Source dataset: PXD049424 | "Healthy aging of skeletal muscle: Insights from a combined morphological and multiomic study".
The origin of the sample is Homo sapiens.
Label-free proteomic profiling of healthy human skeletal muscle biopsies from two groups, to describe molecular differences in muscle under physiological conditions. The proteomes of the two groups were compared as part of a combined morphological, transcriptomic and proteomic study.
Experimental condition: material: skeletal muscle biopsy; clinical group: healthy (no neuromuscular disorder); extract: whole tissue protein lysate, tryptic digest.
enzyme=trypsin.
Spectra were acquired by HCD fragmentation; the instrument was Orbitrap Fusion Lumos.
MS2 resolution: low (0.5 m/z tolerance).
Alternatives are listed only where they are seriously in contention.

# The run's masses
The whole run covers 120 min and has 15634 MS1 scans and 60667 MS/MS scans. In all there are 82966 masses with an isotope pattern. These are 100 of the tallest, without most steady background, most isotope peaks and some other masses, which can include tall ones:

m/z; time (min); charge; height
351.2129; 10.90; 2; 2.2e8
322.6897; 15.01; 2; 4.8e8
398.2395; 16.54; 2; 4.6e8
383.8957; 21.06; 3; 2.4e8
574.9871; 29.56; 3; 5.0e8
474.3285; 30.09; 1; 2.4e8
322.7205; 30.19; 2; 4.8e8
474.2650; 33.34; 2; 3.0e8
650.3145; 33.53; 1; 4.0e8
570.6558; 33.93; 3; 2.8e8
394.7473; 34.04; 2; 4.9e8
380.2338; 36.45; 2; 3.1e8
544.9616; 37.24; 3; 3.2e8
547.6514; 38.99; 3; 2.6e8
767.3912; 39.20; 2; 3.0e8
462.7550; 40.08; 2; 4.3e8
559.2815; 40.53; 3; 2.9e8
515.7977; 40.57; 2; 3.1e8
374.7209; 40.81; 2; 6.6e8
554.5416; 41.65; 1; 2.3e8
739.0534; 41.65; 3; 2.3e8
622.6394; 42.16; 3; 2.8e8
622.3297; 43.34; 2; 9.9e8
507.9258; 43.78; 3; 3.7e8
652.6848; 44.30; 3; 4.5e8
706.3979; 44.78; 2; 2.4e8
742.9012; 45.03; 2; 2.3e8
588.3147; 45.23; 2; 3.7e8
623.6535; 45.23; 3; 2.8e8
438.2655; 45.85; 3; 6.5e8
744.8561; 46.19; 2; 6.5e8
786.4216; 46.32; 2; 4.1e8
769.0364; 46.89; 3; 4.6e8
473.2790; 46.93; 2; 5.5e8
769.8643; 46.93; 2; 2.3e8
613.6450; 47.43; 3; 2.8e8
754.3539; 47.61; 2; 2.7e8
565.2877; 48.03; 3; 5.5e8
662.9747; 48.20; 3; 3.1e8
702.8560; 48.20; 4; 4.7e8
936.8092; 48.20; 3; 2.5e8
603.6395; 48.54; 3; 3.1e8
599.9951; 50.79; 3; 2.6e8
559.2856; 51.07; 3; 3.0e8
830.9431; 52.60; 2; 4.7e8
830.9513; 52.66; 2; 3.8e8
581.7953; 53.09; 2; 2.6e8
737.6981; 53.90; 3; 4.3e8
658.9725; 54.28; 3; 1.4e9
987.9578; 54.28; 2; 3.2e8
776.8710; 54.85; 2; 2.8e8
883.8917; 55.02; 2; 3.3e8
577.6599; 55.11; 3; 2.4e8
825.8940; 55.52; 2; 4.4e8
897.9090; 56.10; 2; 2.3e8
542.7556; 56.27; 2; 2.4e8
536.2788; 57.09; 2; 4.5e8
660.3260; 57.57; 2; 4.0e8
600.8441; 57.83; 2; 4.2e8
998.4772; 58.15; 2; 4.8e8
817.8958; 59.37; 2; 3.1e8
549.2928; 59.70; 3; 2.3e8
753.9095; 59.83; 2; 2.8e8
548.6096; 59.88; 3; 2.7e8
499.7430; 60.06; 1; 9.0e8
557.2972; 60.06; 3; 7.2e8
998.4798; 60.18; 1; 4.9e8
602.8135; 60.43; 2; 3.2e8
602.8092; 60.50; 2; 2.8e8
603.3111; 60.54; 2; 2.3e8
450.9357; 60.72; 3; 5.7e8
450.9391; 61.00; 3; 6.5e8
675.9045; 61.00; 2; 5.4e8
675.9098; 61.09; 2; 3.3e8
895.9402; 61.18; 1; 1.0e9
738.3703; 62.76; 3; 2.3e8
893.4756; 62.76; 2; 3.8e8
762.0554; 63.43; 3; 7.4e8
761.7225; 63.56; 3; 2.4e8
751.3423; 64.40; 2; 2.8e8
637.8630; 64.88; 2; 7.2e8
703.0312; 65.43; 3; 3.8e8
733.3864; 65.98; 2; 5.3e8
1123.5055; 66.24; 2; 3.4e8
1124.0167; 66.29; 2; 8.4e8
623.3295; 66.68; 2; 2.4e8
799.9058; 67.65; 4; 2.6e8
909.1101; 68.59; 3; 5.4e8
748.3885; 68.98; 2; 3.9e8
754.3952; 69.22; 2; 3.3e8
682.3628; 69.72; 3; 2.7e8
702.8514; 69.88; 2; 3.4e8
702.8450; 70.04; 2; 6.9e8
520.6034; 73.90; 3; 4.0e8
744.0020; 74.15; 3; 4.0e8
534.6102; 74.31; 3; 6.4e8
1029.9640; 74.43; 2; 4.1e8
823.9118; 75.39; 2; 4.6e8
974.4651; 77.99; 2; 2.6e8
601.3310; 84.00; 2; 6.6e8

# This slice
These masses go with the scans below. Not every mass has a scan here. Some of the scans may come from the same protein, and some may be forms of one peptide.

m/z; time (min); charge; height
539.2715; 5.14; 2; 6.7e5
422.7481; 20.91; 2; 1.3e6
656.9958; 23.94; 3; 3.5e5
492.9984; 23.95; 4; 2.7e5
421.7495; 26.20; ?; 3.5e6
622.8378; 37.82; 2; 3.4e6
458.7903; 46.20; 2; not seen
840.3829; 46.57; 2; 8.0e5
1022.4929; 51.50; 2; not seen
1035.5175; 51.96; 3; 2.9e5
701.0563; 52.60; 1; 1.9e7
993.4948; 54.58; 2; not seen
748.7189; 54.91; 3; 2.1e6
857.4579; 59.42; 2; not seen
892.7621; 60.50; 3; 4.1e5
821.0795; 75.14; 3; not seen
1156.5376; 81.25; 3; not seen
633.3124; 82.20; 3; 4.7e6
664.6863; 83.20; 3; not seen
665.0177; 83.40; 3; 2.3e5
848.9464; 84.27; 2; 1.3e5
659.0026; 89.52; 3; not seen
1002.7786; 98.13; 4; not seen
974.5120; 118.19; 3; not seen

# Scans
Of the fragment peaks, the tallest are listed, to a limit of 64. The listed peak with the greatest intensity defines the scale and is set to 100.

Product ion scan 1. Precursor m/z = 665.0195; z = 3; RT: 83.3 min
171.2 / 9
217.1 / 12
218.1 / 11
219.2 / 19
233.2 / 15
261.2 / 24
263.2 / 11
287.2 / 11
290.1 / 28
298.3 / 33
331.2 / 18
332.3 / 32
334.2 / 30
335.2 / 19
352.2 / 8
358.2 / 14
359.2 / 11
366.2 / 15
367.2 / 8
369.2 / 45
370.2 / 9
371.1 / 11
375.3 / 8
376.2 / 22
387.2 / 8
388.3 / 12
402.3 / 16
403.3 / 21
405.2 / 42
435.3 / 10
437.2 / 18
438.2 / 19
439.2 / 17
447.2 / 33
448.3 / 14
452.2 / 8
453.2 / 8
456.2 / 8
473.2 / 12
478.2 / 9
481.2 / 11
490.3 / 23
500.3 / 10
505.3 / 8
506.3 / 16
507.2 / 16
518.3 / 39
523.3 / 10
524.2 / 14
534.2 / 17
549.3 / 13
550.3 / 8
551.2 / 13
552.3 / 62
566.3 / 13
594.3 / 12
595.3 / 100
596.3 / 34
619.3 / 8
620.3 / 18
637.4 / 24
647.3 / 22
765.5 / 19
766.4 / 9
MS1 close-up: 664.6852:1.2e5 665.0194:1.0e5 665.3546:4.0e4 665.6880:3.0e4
Match: GLLDGLVN[Deamidated]GAASSAGIPEPPR selected as M+1 (weak)
Protein: Synaptopodin 2-like protein (SYNPO2L, Q9H987), if the peptide is right
Fragment assignments:
369.2 y3
595.3 y5
298.3 y5++
765.5 y7
171.2 b2
456.2 b5
447.2 b10-H2O++
370.2 y3 13C
596.3 y5 13C
766.4 y7 13C

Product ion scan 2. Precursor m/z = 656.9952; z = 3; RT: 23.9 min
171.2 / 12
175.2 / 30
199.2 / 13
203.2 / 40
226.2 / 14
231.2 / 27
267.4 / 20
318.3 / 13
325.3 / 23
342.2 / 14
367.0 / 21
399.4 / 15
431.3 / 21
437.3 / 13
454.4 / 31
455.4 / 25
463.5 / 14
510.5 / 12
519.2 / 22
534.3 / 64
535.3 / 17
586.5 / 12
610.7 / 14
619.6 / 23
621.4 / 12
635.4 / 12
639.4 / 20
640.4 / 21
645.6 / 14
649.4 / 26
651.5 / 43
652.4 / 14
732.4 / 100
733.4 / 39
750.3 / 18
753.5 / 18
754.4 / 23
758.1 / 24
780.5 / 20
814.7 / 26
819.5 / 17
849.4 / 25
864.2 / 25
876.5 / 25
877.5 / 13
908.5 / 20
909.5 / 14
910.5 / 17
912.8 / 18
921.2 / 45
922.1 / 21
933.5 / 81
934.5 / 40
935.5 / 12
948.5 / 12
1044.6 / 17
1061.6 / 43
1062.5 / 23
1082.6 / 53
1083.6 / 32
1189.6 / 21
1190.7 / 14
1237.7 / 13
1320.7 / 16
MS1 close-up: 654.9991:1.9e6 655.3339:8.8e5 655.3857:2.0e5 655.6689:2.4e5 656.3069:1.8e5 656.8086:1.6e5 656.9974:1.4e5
Match: KNVLGHMQQGGSPTPFDR (very strong)
Protein: ATP-dependent 6-phosphofructokinase, muscle type (PFKM, P08237)
Fragment assignments:
175.2 y1
437.3 y3
534.3 y4
635.4 y5
318.3 y5++
732.4 y6
367.0 y6++
819.5 y7
876.5 y8
933.5 y9
1061.6 y10
1189.6 y11
1320.7 y12
814.7 y15++
864.2 y16++
921.2 y17++
342.2 b3
649.4 b6
780.5 b7
908.5 b8
519.2 b9++
1237.7 b12
619.6 b12++
1044.6 y10-NH3
226.2 b2-NH3
621.4 a6
325.3 b6++ or b3-NH3
758.1 y14++ or b15-H2O++
535.3 y4 13C
733.4 y6 13C
877.5 y8 13C
909.5 b8 13C
934.5 y9 13C
1062.5 y10 13C
1190.7 y11 13C

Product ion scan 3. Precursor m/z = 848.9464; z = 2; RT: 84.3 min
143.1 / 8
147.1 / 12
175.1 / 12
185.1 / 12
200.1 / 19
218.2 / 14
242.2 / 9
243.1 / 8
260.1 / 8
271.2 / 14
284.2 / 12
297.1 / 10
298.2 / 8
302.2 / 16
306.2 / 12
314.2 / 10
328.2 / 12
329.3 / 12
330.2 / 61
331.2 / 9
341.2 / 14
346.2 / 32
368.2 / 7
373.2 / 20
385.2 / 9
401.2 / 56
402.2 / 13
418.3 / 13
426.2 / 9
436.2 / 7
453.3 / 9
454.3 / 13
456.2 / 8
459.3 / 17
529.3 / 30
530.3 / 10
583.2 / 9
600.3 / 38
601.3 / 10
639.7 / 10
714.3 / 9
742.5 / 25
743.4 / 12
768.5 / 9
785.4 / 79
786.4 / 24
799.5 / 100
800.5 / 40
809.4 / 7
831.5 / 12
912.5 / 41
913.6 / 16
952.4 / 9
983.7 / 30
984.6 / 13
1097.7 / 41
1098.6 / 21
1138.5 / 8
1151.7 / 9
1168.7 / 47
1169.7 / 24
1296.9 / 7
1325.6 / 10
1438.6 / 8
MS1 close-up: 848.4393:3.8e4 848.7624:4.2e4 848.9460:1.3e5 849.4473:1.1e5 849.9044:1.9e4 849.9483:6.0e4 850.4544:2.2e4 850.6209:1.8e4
Match: [Gln->pyro-Glu]-QFAAQANAIGPWIQAK (very strong)
Protein: Alpha-actinin-3 (ACTN3, Q08043)
Fragment assignments:
147.1 y1
218.2 y2
346.2 y3
459.3 y4
742.5 y6
799.5 y7
912.5 y8
983.7 y9
1097.7 y10
1168.7 y11
1296.9 y12
1438.6 y14
330.2 b3
401.2 b4
529.3 b5
600.3 b6
714.3 b7
785.4 b8
200.1 y2-H2O
328.2 y3-H2O
1151.7 y11-NH3
242.2 b2-NH3
583.2 b6-NH3
302.2 a3
373.2 a4
402.2 b4 13C
530.3 b5 13C
601.3 b6 13C
743.4 y6 13C
786.4 b8 13C
800.5 y7 13C
913.6 y8 13C
984.6 y9 13C
1098.6 y10 13C
1169.7 y11 13C

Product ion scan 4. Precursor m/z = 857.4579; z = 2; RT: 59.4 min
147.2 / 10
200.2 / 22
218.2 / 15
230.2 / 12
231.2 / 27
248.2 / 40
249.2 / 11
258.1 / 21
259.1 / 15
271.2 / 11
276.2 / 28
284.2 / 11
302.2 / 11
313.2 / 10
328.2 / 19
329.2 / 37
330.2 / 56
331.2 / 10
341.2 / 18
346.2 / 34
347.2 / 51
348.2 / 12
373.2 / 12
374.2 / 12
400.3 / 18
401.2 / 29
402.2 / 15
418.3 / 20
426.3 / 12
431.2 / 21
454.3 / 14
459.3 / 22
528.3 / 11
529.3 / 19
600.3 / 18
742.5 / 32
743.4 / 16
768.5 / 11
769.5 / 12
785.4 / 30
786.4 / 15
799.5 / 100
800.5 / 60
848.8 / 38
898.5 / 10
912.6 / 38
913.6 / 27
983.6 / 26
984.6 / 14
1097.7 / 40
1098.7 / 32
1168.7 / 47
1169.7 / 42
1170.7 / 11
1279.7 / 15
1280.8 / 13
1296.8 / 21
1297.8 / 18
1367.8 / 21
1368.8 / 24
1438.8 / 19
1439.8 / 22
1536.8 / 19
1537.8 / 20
Relative to scan 3, the neutral mass is about 17.02 Da heavier. Recurring here: scan 3's y6, y7, y8, y9, y10, y11, y12 and y14. Shifted by that mass: that scan's b3 to 347.2, b4 to 418.3.
Match: QFAAQANAIGPWIQAK (very strong)
Protein: Alpha-actinin-3 (ACTN3, Q08043)
Fragment assignments:
147.2 y1
218.2 y2
346.2 y3
459.3 y4
742.5 y6
799.5 y7
912.6 y8
983.6 y9
1097.7 y10
1168.7 y11
1296.8 y12
1367.8 y13
1438.8 y14
276.2 b2
347.2 b3
418.3 b4
1368.8 b13
200.2 y2-H2O
328.2 y3-H2O
1279.7 y12-NH3
258.1 b2-H2O
329.2 b3-H2O
330.2 b3-NH3
400.3 b4-H2O
401.2 b4-NH3
528.3 b5-H2O
529.3 b5-NH3
600.3 b6-NH3
785.4 b8-NH3
898.5 b9-NH3
248.2 a2
848.8 precursor-H2O++
743.4 y6 13C
786.4 b8-NH3 13C
800.5 y7 13C
913.6 y8 13C
984.6 y9 13C
1098.7 y10 13C
1169.7 y11 13C
1280.8 y12-NH3 13C
1297.8 y12 13C

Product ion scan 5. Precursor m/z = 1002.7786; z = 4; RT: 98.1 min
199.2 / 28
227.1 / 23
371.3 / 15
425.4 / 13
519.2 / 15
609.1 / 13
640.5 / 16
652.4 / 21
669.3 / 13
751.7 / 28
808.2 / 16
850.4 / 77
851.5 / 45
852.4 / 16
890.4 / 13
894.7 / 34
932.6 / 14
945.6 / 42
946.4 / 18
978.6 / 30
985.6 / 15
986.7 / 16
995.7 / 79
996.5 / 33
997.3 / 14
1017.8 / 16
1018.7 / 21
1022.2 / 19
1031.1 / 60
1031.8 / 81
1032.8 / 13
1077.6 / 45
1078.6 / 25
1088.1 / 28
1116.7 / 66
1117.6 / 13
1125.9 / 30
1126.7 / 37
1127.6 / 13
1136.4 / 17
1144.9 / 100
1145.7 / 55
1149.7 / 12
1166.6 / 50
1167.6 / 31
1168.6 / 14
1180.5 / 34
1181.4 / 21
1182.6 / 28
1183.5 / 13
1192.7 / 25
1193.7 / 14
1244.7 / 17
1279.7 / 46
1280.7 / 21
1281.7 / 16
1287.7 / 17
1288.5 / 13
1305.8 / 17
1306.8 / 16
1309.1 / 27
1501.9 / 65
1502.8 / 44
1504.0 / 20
Match: LLYECNPVAYIIEQAGGLATTGTQPVLDVKPEAIHQR (very strong)
Protein: Fructose-1,6-bisphosphatase isozyme 2 (FBP2, O00757)
Fragment assignments:
850.4 y7
978.6 y8
1077.6 y9
1192.7 y10
1305.8 y11
1501.9 y13
751.7 y13++
894.7 y16++
995.7 y18++
1031.1 y19++
1088.1 y20++
1144.9 y22++
1180.5 y23++
1309.1 y25++
227.1 b2
519.2 b4
932.6 b8
1166.6 b10
1279.7 b11
640.5 b11++
1287.7 y11-H2O
986.7 y18-H2O++
1022.2 y19-H2O++
985.6 b9-H2O
199.2 a2
851.5 y7 13C
1078.6 y9 13C
1167.6 b10 13C
1193.7 y10 13C
1280.7 b11 13C
1306.8 y11 13C
1502.8 y13 13C

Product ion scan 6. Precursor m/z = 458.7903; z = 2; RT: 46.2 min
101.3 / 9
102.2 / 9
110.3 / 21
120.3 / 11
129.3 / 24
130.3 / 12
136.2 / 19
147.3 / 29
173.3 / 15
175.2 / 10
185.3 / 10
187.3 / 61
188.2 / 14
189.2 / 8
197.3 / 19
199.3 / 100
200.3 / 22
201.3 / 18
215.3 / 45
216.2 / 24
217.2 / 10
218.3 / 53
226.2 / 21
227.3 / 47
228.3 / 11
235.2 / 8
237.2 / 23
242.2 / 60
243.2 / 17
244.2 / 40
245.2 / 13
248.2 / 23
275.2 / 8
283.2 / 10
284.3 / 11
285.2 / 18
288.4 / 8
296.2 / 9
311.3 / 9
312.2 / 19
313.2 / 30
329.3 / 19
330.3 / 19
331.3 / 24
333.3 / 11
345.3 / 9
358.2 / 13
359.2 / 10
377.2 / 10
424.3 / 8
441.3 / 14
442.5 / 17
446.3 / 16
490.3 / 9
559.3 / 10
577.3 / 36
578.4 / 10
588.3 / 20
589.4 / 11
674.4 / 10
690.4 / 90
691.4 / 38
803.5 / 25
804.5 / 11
Match: LLLSLETK (very strong)
Protein: Dysferlin (DYSF, O75923)
Fragment assignments:
147.3 y1
248.2 y2
377.2 y3
490.3 y4
577.3 y5
690.4 y6
803.5 y7
227.3 b2
559.3 y5-H2O
199.3 a2
312.2 a3
578.4 y5 13C
691.4 y6 13C
804.5 y7 13C

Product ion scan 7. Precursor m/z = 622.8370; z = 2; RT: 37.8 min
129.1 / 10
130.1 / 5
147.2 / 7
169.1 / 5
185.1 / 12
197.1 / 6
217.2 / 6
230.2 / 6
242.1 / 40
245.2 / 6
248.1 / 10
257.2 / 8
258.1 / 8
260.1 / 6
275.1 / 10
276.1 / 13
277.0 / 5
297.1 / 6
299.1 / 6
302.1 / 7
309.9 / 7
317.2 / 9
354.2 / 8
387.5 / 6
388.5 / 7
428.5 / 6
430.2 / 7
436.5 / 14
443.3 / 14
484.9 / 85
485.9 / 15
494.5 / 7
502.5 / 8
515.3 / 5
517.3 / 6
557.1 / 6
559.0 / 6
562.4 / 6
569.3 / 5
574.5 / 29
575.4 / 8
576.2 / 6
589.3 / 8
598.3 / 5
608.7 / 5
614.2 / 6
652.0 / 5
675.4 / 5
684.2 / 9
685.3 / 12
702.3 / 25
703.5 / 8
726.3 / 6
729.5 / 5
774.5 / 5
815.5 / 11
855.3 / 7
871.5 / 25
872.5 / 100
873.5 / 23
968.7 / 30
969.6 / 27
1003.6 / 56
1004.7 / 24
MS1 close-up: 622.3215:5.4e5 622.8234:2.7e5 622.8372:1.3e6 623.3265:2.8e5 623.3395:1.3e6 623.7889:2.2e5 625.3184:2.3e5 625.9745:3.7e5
Match: GAIMGIQGEIQK (very strong)
Protein: Alpha-actinin-3 (ACTN3, Q08043)
Fragment assignments:
147.2 y1
275.1 y2
517.3 y4
574.5 y5
702.3 y6
815.5 y7
872.5 y8
1003.6 y9
559.0 y10++
129.1 b2
242.1 b3
430.2 b5
257.2 y2-H2O
685.3 y6-NH3
515.3 a6
575.4 y5 13C
703.5 y6 13C
873.5 y8 13C
1004.7 y9 13C

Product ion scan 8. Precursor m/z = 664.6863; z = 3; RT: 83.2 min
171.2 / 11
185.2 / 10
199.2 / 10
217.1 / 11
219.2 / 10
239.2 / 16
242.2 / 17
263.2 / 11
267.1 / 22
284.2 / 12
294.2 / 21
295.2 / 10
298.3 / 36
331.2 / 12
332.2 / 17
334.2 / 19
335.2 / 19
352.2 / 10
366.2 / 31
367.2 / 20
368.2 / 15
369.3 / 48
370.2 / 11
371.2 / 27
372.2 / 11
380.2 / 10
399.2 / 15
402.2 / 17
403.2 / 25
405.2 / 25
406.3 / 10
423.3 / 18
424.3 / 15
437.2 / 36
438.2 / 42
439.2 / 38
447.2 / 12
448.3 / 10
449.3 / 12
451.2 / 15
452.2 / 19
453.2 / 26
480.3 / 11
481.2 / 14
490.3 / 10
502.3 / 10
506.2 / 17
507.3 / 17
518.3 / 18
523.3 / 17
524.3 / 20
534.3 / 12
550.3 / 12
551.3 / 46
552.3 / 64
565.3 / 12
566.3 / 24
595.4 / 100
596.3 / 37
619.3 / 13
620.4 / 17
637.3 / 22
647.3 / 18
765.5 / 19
Match: GLLDGLVN[Deamidated]GAASSAGIPEPPR (moderate)
Protein: Synaptopodin 2-like protein (SYNPO2L, Q9H987), if the peptide is right
Fragment assignments:
369.3 y3
595.4 y5
298.3 y5++
765.5 y7
171.2 b2
284.2 b3
399.2 b4
438.2 b5-H2O
551.3 b6-H2O
370.2 y3 13C
596.3 y5 13C

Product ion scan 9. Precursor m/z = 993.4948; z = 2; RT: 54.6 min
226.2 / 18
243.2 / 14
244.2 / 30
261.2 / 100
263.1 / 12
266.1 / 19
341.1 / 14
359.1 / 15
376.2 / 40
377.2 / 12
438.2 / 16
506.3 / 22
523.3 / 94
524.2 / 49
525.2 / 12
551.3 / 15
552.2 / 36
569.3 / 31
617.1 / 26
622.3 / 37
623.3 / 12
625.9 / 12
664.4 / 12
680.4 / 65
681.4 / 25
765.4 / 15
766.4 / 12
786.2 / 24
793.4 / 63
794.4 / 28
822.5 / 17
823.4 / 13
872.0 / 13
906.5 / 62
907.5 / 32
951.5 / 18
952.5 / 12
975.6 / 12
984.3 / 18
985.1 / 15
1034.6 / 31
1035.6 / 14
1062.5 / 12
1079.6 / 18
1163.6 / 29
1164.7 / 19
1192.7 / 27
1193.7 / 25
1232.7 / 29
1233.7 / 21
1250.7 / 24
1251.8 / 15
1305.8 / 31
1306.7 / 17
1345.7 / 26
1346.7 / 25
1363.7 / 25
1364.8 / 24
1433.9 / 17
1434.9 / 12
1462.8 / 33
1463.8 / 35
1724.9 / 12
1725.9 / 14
Match: LEGDHQLLQESLVFDNK selected as M+1 (weak); else LEGDHQ[Deamidated]LLQESLVFDNK (very weak)
Protein: Alpha-actinin-3 (ACTN3, Q08043)
Fragment assignments under the best match:
261.2 y2
376.2 y3
523.3 y4
622.3 y5
822.5 y7
951.5 y8
1079.6 y9
1192.7 y10
1305.8 y11
1433.9 y12
786.2 y13++
872.0 y15++
243.2 b2
552.2 b5
680.4 b6
793.4 b7
906.5 b8
1034.6 b9
1163.6 b10
1250.7 b11
625.9 b11++
1363.7 b12
1462.8 b13
1724.9 b15
244.2 y2-NH3
359.1 y3-NH3
506.3 y4-NH3
1062.5 y9-NH3
1725.9 y15-NH3
226.2 b2-NH3
1232.7 b11-H2O
1345.7 b12-H2O
765.4 a7
984.3 precursor-H2O++
377.2 y3 13C
623.3 y5 13C
681.4 b6 13C
794.4 b7 13C
907.5 b8 13C
952.5 y8 13C
1035.6 b9 13C
1164.7 b10 13C
1193.7 y10 13C
1233.7 b11-H2O 13C
1251.8 b11 13C
1306.7 y11 13C
1364.8 b12 13C
1434.9 y12 13C
1463.8 b13 13C

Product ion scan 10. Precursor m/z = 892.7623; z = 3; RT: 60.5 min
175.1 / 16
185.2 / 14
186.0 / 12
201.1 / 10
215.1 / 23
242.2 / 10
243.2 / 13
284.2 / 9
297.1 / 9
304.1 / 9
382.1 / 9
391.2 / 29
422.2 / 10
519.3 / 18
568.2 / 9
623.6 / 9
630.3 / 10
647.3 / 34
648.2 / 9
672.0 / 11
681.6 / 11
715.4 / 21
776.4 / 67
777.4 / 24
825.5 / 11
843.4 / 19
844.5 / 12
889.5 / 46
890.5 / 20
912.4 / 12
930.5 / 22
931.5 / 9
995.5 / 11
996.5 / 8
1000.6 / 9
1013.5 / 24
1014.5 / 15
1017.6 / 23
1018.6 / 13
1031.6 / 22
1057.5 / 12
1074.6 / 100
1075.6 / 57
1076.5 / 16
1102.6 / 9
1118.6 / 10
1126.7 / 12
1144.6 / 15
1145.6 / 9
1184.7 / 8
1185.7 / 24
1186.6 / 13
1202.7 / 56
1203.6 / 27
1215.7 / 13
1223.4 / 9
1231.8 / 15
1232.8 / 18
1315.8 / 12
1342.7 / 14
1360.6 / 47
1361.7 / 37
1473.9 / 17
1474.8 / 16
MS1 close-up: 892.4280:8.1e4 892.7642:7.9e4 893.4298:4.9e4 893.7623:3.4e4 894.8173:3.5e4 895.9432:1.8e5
Match: EITSHFQSTLTDIQGQIEQQSER selected as M+1 (weak); else EITSHFQSTLTDIQGQ[Deamidated]IEQQSER (very weak); else EITSHFQSTLTDIQ[Deamidated]GQIEQQSER (very weak)
Protein: Beta-taxilin (TXLNB, Q8N3L3), if the peptide is right
Fragment assignments under the best match:
175.1 y1
304.1 y2
391.2 y3
519.3 y4
647.3 y5
776.4 y6
889.5 y7
1017.6 y8
1074.6 y9
1202.7 y10
1315.8 y11
243.2 b2
568.2 b5
715.4 b6
843.4 b7
422.2 b7++
930.5 b8
1031.6 b9
1144.6 b10
623.6 b11++
1360.6 b12
1473.9 b13
630.3 y5-NH3
1184.7 y10-H2O
825.5 b7-H2O
912.4 b8-H2O
1013.5 b9-H2O
1126.7 b10-H2O
1342.7 b12-H2O
672.0 b12-H2O++
215.1 a2
648.2 y5 13C
777.4 y6 13C
844.5 b7 13C
890.5 y7 13C
931.5 b8 13C
1018.6 y8 13C
1075.6 y9 13C
1145.6 b10 13C
1203.6 y10 13C
1361.7 b12 13C
1474.8 b13 13C

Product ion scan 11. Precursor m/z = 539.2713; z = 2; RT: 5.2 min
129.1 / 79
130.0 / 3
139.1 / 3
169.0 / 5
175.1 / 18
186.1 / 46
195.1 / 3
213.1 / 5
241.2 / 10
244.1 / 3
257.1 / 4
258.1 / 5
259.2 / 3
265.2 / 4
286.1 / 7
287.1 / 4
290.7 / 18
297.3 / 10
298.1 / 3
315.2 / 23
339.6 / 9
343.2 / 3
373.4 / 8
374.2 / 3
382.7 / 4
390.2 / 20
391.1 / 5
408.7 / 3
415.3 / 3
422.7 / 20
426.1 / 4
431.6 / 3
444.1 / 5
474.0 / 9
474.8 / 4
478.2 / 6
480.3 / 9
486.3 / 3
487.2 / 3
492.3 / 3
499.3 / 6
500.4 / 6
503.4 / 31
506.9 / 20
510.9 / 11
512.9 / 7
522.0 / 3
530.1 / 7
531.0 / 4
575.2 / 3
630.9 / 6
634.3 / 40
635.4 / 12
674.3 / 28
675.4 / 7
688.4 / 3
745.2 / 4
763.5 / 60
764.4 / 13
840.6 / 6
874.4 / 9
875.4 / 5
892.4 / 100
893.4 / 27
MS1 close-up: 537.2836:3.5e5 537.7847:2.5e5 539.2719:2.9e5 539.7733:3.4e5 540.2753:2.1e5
Match: GKEEMLSQR (very strong)
Protein: Alpha-actinin-3 (ACTN3, Q08043)
Fragment assignments:
175.1 y1
390.2 y3
503.4 y4
634.3 y5
763.5 y6
892.4 y7
510.9 y8++
186.1 b2
315.2 b3
575.2 b5
688.4 b6
486.3 y4-NH3
874.4 y7-H2O
169.0 b2-NH3
297.3 b3-H2O
426.1 b4-H2O
391.1 y3 13C
635.4 y5 13C
764.4 y6 13C
893.4 y7 13C

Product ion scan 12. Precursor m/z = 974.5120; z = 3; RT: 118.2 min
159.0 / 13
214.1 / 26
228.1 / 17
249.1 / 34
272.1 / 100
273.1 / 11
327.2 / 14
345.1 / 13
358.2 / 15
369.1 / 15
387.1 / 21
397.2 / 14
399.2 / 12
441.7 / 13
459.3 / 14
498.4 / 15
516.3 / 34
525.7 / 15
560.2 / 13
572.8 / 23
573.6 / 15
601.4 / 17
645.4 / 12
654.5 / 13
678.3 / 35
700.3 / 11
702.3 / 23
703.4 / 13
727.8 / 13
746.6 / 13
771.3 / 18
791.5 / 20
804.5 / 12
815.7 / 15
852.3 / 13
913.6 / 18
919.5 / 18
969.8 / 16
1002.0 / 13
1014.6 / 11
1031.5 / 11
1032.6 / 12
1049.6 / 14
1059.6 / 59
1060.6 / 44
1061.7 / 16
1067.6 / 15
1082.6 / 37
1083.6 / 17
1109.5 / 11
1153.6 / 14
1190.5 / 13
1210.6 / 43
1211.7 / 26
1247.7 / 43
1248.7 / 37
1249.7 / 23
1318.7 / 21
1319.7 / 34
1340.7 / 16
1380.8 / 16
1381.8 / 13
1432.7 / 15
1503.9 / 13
Match: TM[Oxidation]PLTSTSLTIGSLALAGMPFLTGFYSK (very strong)
Protein: NADH-ubiquinone oxidoreductase chain 5 (MT-ND5, P03915)
Fragment assignments:
397.2 y3
601.4 y5
702.3 y6
1059.6 y9
1190.5 y10
1247.7 y11
1318.7 y12
852.3 y16++
249.1 b2
459.3 b4
560.2 b5
1049.6 b10
1031.5 b10-H2O
703.4 y6 13C
1060.6 y9 13C
1248.7 y11 13C

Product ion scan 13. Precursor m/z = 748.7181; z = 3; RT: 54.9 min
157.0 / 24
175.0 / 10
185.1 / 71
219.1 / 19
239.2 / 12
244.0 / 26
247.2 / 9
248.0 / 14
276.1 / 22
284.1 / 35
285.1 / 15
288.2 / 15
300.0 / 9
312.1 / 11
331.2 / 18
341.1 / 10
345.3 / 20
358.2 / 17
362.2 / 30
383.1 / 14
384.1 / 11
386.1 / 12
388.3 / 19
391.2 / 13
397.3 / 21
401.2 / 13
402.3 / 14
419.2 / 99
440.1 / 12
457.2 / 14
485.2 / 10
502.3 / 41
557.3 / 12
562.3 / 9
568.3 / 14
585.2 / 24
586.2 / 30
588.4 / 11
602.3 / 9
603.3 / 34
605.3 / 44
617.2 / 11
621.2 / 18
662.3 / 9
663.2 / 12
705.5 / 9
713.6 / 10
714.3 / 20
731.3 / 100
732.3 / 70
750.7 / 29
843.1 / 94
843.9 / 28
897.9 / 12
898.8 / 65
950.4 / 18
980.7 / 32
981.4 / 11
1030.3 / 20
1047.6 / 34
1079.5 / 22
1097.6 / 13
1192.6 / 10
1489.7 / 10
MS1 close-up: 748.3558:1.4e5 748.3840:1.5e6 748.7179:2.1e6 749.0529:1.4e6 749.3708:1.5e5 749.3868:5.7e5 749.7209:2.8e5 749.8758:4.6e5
Match: ALVFQPVAELKDQTDFEHR selected as M+1 (very weak)
Protein: ATP-dependent 6-phosphofructokinase, muscle type (PFKM, P08237), if the peptide is right
Fragment assignments:
175.0 y1
312.1 y2
1047.6 y8
843.1 y14++
605.3 y15+++
980.7 y16++
185.1 b2
284.1 b3
588.4 y4 or y9++
1030.3 y17++ or y8-NH3

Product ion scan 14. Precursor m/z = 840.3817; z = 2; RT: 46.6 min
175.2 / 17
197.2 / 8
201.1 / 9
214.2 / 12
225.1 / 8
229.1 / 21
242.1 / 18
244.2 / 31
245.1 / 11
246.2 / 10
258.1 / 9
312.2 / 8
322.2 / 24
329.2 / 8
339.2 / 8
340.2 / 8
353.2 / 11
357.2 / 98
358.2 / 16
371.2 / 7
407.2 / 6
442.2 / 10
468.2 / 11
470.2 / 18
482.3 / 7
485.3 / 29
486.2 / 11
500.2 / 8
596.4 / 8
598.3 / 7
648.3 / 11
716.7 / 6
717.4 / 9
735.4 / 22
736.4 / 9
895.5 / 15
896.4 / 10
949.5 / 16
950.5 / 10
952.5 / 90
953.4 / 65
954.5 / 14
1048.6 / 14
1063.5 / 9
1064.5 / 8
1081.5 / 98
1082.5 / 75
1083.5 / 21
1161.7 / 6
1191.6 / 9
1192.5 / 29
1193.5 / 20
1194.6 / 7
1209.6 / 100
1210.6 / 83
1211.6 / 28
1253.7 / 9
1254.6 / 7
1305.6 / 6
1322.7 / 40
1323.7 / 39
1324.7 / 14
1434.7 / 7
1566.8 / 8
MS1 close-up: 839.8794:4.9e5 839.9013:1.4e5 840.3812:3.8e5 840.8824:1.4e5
Match: IDQLQEGC[Carbamidomethyl]SYYFR selected as M+1 (strong)
Protein: Titin (TTN, Q8WZ42)
Fragment assignments:
175.2 y1
322.2 y2
485.3 y3
648.3 y4
735.4 y5
895.5 y6
952.5 y7
1081.5 y8
1209.6 y9
1322.7 y10
229.1 b2
357.2 b3
470.2 b4
598.3 b5
468.2 y3-NH3
717.4 y5-H2O
1063.5 y8-H2O
1191.6 y9-H2O
1192.5 y9-NH3
596.4 y9-H2O++
1305.6 y10-NH3
339.2 b3-H2O
340.2 b3-NH3
201.1 a2
329.2 a3
442.2 a4
358.2 b3 13C
486.2 y3 13C
736.4 y5 13C
896.4 y6 13C
953.4 y7 13C
1082.5 y8 13C
1193.5 y9-NH3 13C
1210.6 y9 13C
1323.7 y10 13C

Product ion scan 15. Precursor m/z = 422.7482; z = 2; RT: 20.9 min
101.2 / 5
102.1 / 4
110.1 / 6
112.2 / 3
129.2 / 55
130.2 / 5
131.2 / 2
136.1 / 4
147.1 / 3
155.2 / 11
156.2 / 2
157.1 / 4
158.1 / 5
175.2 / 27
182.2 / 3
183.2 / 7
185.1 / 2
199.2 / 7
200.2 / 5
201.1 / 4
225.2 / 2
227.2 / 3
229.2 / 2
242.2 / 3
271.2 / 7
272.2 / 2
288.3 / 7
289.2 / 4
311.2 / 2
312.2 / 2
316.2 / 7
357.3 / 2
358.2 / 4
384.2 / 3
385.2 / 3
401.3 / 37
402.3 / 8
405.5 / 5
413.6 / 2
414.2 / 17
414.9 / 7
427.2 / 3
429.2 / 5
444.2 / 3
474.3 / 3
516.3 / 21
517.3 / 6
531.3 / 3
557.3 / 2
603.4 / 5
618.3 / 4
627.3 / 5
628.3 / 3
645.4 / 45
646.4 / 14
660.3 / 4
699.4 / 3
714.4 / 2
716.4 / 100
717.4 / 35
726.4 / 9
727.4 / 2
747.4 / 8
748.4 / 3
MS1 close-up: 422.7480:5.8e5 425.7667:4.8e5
Match: QISDLIR (very strong)
Protein: Bridge-like lipid transfer protein family member 1 (BLTP1, Q2LD37)
Fragment assignments:
175.2 y1
288.3 y2
401.3 y3
516.3 y4
603.4 y5
716.4 y6
242.2 b2
444.2 b4
557.3 b5
157.1 y1-H2O
271.2 y2-NH3
699.4 y6-NH3
225.2 b2-NH3
311.2 b3-H2O
312.2 b3-NH3
427.2 b4-NH3
101.2 a1
402.3 y3 13C
517.3 y4 13C
717.4 y6 13C

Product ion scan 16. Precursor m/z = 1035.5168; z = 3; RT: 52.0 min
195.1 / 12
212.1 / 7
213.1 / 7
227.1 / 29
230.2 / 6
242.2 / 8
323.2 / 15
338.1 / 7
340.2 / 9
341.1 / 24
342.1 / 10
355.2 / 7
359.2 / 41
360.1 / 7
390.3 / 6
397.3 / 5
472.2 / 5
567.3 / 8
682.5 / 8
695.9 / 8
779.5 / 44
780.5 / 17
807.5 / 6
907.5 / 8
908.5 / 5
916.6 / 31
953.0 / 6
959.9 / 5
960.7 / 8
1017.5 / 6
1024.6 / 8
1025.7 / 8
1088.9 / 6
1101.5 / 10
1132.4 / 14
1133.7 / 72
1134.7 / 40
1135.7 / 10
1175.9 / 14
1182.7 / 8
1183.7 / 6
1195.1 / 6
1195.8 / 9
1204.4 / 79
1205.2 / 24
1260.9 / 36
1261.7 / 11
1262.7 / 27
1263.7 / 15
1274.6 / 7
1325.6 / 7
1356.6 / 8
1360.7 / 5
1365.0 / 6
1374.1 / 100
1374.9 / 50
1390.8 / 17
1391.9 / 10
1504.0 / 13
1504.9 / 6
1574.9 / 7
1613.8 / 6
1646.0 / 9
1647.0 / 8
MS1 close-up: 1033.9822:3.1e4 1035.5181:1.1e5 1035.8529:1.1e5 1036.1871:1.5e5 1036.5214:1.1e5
Match: ETQPEIGSSQESADAALKEPEQPPLIPSR (very strong)
Protein: Beta-taxilin (TXLNB, Q8N3L3)
Fragment assignments:
472.2 y4
682.5 y6
779.5 y7
390.3 y7++
907.5 y8
1133.7 y10
1262.7 y11
1390.8 y12
695.9 y12++
1504.0 y13
1574.9 y14
1646.0 y15
916.6 y17++
1024.6 y19++
1088.9 y20++
1132.4 y21++
1175.9 y22++
1204.4 y23++
213.1 b2-H2O
341.1 b3-H2O or y3-H2O
359.2 y3 or b3
567.3 b5-H2O or y10++
1260.9 y24++ or b24++
1374.1 y26++ or b26++
780.5 y7 13C
908.5 y8 13C
1134.7 y10 13C
1263.7 y11 13C
1391.9 y12 13C
1504.9 y13 13C
1647.0 y15 13C

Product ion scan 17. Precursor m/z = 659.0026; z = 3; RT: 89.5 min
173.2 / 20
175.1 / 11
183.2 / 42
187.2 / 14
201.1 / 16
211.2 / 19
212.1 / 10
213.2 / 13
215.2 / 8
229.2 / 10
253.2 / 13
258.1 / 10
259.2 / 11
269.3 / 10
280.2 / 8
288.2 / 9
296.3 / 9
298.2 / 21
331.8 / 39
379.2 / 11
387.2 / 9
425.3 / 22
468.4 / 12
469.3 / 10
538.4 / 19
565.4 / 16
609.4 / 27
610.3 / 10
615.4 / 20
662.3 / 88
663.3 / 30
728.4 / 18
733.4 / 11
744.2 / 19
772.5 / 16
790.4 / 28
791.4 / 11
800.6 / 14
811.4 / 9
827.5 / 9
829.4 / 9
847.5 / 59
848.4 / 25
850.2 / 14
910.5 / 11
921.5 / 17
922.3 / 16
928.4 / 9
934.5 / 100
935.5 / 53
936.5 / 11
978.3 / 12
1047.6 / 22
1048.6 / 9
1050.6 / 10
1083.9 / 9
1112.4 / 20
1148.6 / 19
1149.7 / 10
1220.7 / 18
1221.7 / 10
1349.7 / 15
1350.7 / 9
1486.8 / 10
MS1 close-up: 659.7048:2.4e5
Match: GAEEEVLVTLSGGAPWGFR (very strong)
Protein: Synaptopodin 2-like protein (SYNPO2L, Q9H987)
Fragment assignments:
175.1 y1
379.2 y3
565.4 y4
662.3 y5
331.8 y5++
733.4 y6
790.4 y7
847.5 y8
934.5 y9
1047.6 y10
1148.6 y11
258.1 b3
387.2 b4
728.4 b7
827.5 b8
928.4 b9
772.5 y7-H2O
829.4 y8-H2O
910.5 b9-H2O
615.4 b6 or y12-H2O++
663.3 y5 13C
791.4 y7 13C
848.4 y8 13C
935.5 y9 13C
1048.6 y10 13C
1149.7 y11 13C

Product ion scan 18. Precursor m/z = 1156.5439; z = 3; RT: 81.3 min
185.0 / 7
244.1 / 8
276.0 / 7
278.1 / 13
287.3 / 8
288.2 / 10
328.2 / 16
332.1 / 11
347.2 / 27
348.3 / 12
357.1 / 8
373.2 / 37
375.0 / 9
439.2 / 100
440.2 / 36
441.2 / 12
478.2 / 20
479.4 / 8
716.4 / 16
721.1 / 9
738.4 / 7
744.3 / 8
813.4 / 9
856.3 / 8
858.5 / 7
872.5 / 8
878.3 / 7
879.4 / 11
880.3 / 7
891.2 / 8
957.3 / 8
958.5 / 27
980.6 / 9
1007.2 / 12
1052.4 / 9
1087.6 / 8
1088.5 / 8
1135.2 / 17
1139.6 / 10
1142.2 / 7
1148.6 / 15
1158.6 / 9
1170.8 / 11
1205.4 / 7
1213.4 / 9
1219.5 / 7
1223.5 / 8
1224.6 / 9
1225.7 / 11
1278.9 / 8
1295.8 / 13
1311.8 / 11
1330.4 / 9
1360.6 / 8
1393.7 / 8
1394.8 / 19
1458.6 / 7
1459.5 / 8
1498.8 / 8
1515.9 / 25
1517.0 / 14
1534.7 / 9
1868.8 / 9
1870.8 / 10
Match: no reliable match

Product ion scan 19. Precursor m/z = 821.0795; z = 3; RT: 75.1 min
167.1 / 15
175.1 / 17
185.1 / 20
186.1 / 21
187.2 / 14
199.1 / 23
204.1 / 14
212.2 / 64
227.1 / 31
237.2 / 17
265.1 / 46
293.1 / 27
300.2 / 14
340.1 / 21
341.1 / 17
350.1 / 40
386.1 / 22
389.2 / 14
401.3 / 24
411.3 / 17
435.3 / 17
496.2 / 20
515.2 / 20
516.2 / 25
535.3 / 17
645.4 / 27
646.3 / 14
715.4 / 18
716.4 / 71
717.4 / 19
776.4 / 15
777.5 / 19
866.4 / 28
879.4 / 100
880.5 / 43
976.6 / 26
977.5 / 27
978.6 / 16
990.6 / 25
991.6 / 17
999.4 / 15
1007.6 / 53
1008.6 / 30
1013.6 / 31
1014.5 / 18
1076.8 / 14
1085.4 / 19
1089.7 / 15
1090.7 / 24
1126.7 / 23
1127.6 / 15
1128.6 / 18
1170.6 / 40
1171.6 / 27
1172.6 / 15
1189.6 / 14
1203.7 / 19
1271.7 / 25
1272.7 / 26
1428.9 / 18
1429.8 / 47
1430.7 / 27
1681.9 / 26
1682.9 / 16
Match: YEGLMGKPSILTYQYAEDLIR selected as M+1 (moderate)
Protein: Haloacid dehalogenase-like hydrolase domain-containing 5 (HDHD5, Q9BXW7), if the peptide is right
Fragment assignments:
175.1 y1
401.3 y3
516.2 y4
645.4 y5
716.4 y6
879.4 y7
1007.6 y8
1170.6 y9
1271.7 y10
1681.9 y14
999.4 y17++
293.1 b2
350.1 b3
1189.6 b11
1272.7 b12-H2O
265.1 a2
435.3 a4
990.6 y17-H2O++ or y8-NH3
646.3 y5 13C
717.4 y6 13C
880.5 y7 13C
1008.6 y8 13C
1171.6 y9 13C
1682.9 y14 13C

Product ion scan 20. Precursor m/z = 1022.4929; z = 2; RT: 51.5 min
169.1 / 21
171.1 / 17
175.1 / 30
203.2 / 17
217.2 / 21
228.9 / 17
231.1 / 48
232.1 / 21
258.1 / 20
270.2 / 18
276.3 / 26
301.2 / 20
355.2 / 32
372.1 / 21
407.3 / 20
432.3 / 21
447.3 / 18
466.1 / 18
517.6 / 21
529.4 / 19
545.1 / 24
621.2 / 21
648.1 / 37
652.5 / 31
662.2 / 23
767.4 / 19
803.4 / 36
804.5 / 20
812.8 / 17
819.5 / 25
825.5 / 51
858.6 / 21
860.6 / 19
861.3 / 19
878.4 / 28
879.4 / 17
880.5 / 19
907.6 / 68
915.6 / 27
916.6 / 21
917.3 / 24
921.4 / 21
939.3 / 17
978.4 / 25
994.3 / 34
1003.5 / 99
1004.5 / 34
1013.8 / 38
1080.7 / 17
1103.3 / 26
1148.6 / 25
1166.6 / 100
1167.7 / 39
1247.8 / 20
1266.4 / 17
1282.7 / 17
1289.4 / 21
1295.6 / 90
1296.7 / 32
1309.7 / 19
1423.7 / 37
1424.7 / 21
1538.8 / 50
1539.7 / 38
Match: VMFQDKEYSIEEIEAGR (very strong)
Protein: Dysferlin (DYSF, O75923)
Fragment assignments:
175.1 y1
232.1 y2
432.3 y4
803.4 y7
1003.5 y9
1166.6 y10
1295.6 y11
648.1 y11++
1423.7 y12
1538.8 y13
907.6 y15++
231.1 b2
621.2 b5
878.4 b7
1148.6 y10-H2O
861.3 b7-NH3
203.2 a2
1013.8 precursor-H2O++
804.5 y7 13C
879.4 b7 13C
1004.5 y9 13C
1167.7 y10 13C
1296.7 y11 13C
1424.7 y12 13C
1539.7 y13 13C

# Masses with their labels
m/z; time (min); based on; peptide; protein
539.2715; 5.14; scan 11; GKEEMLSQR; ACTN3
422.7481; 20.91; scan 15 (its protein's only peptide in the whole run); QISDLIR; BLTP1 (rests on one peptide)
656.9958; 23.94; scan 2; KNVLGHMQQGGSPTPFDR; PFKM
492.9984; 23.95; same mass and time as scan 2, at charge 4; KNVLGHMQQGGSPTPFDR; PFKM
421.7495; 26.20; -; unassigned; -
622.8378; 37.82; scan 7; GAIMGIQGEIQK; ACTN3
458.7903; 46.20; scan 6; LLLSLETK; DYSF
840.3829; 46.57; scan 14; IDQLQEGC[Carbamidomethyl]SYYFR selected as M+1; TTN
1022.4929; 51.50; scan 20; VMFQDKEYSIEEIEAGR; DYSF
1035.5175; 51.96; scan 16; ETQPEIGSSQESADAALKEPEQPPLIPSR; TXLNB
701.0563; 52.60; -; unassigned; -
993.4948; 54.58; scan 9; LEGDHQLLQESLVFDNK selected as M+1 (modification uncertain); ACTN3
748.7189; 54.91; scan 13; ALVFQPVAELKDQTDFEHR selected as M+1 (only a guess); PFKM, if the peptide is right
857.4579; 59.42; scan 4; QFAAQANAIGPWIQAK; ACTN3
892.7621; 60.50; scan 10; EITSHFQSTLTDIQGQIEQQSER selected as M+1 (only a guess); TXLNB, if the peptide is right
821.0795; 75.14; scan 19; YEGLMGKPSILTYQYAEDLIR selected as M+1 (uncertain); HDHD5, if the peptide is right
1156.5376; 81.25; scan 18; unassigned; -
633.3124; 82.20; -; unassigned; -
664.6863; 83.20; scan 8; GLLDGLVN[Deamidated]GAASSAGIPEPPR (uncertain); SYNPO2L, if the peptide is right
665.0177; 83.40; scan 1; GLLDGLVN[Deamidated]GAASSAGIPEPPR selected as M+1 (uncertain); SYNPO2L, if the peptide is right
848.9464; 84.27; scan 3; [Gln->pyro-Glu]-QFAAQANAIGPWIQAK; ACTN3
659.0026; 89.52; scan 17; GAEEEVLVTLSGGAPWGFR; SYNPO2L
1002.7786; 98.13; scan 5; LLYECNPVAYIIEQAGGLATTGTQPVLDVKPEAIHQR; FBP2
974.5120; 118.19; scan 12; TM[Oxidation]PLTSTSLTIGSLALAGMPFLTGFYSK; MT-ND5

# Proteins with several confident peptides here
- Scans 3, 4, 7, 9 and 11: 4 peptides of Alpha-actinin-3 (ACTN3, Q08043). These scans cover residues 426-434, 580-591, 648-663 and 702-718 of its 901 residues.
- Scans 6 and 20: 2 peptides of Dysferlin (DYSF, O75923). These scans cover residues 556-563 and 1721-1737 of its 2080 residues.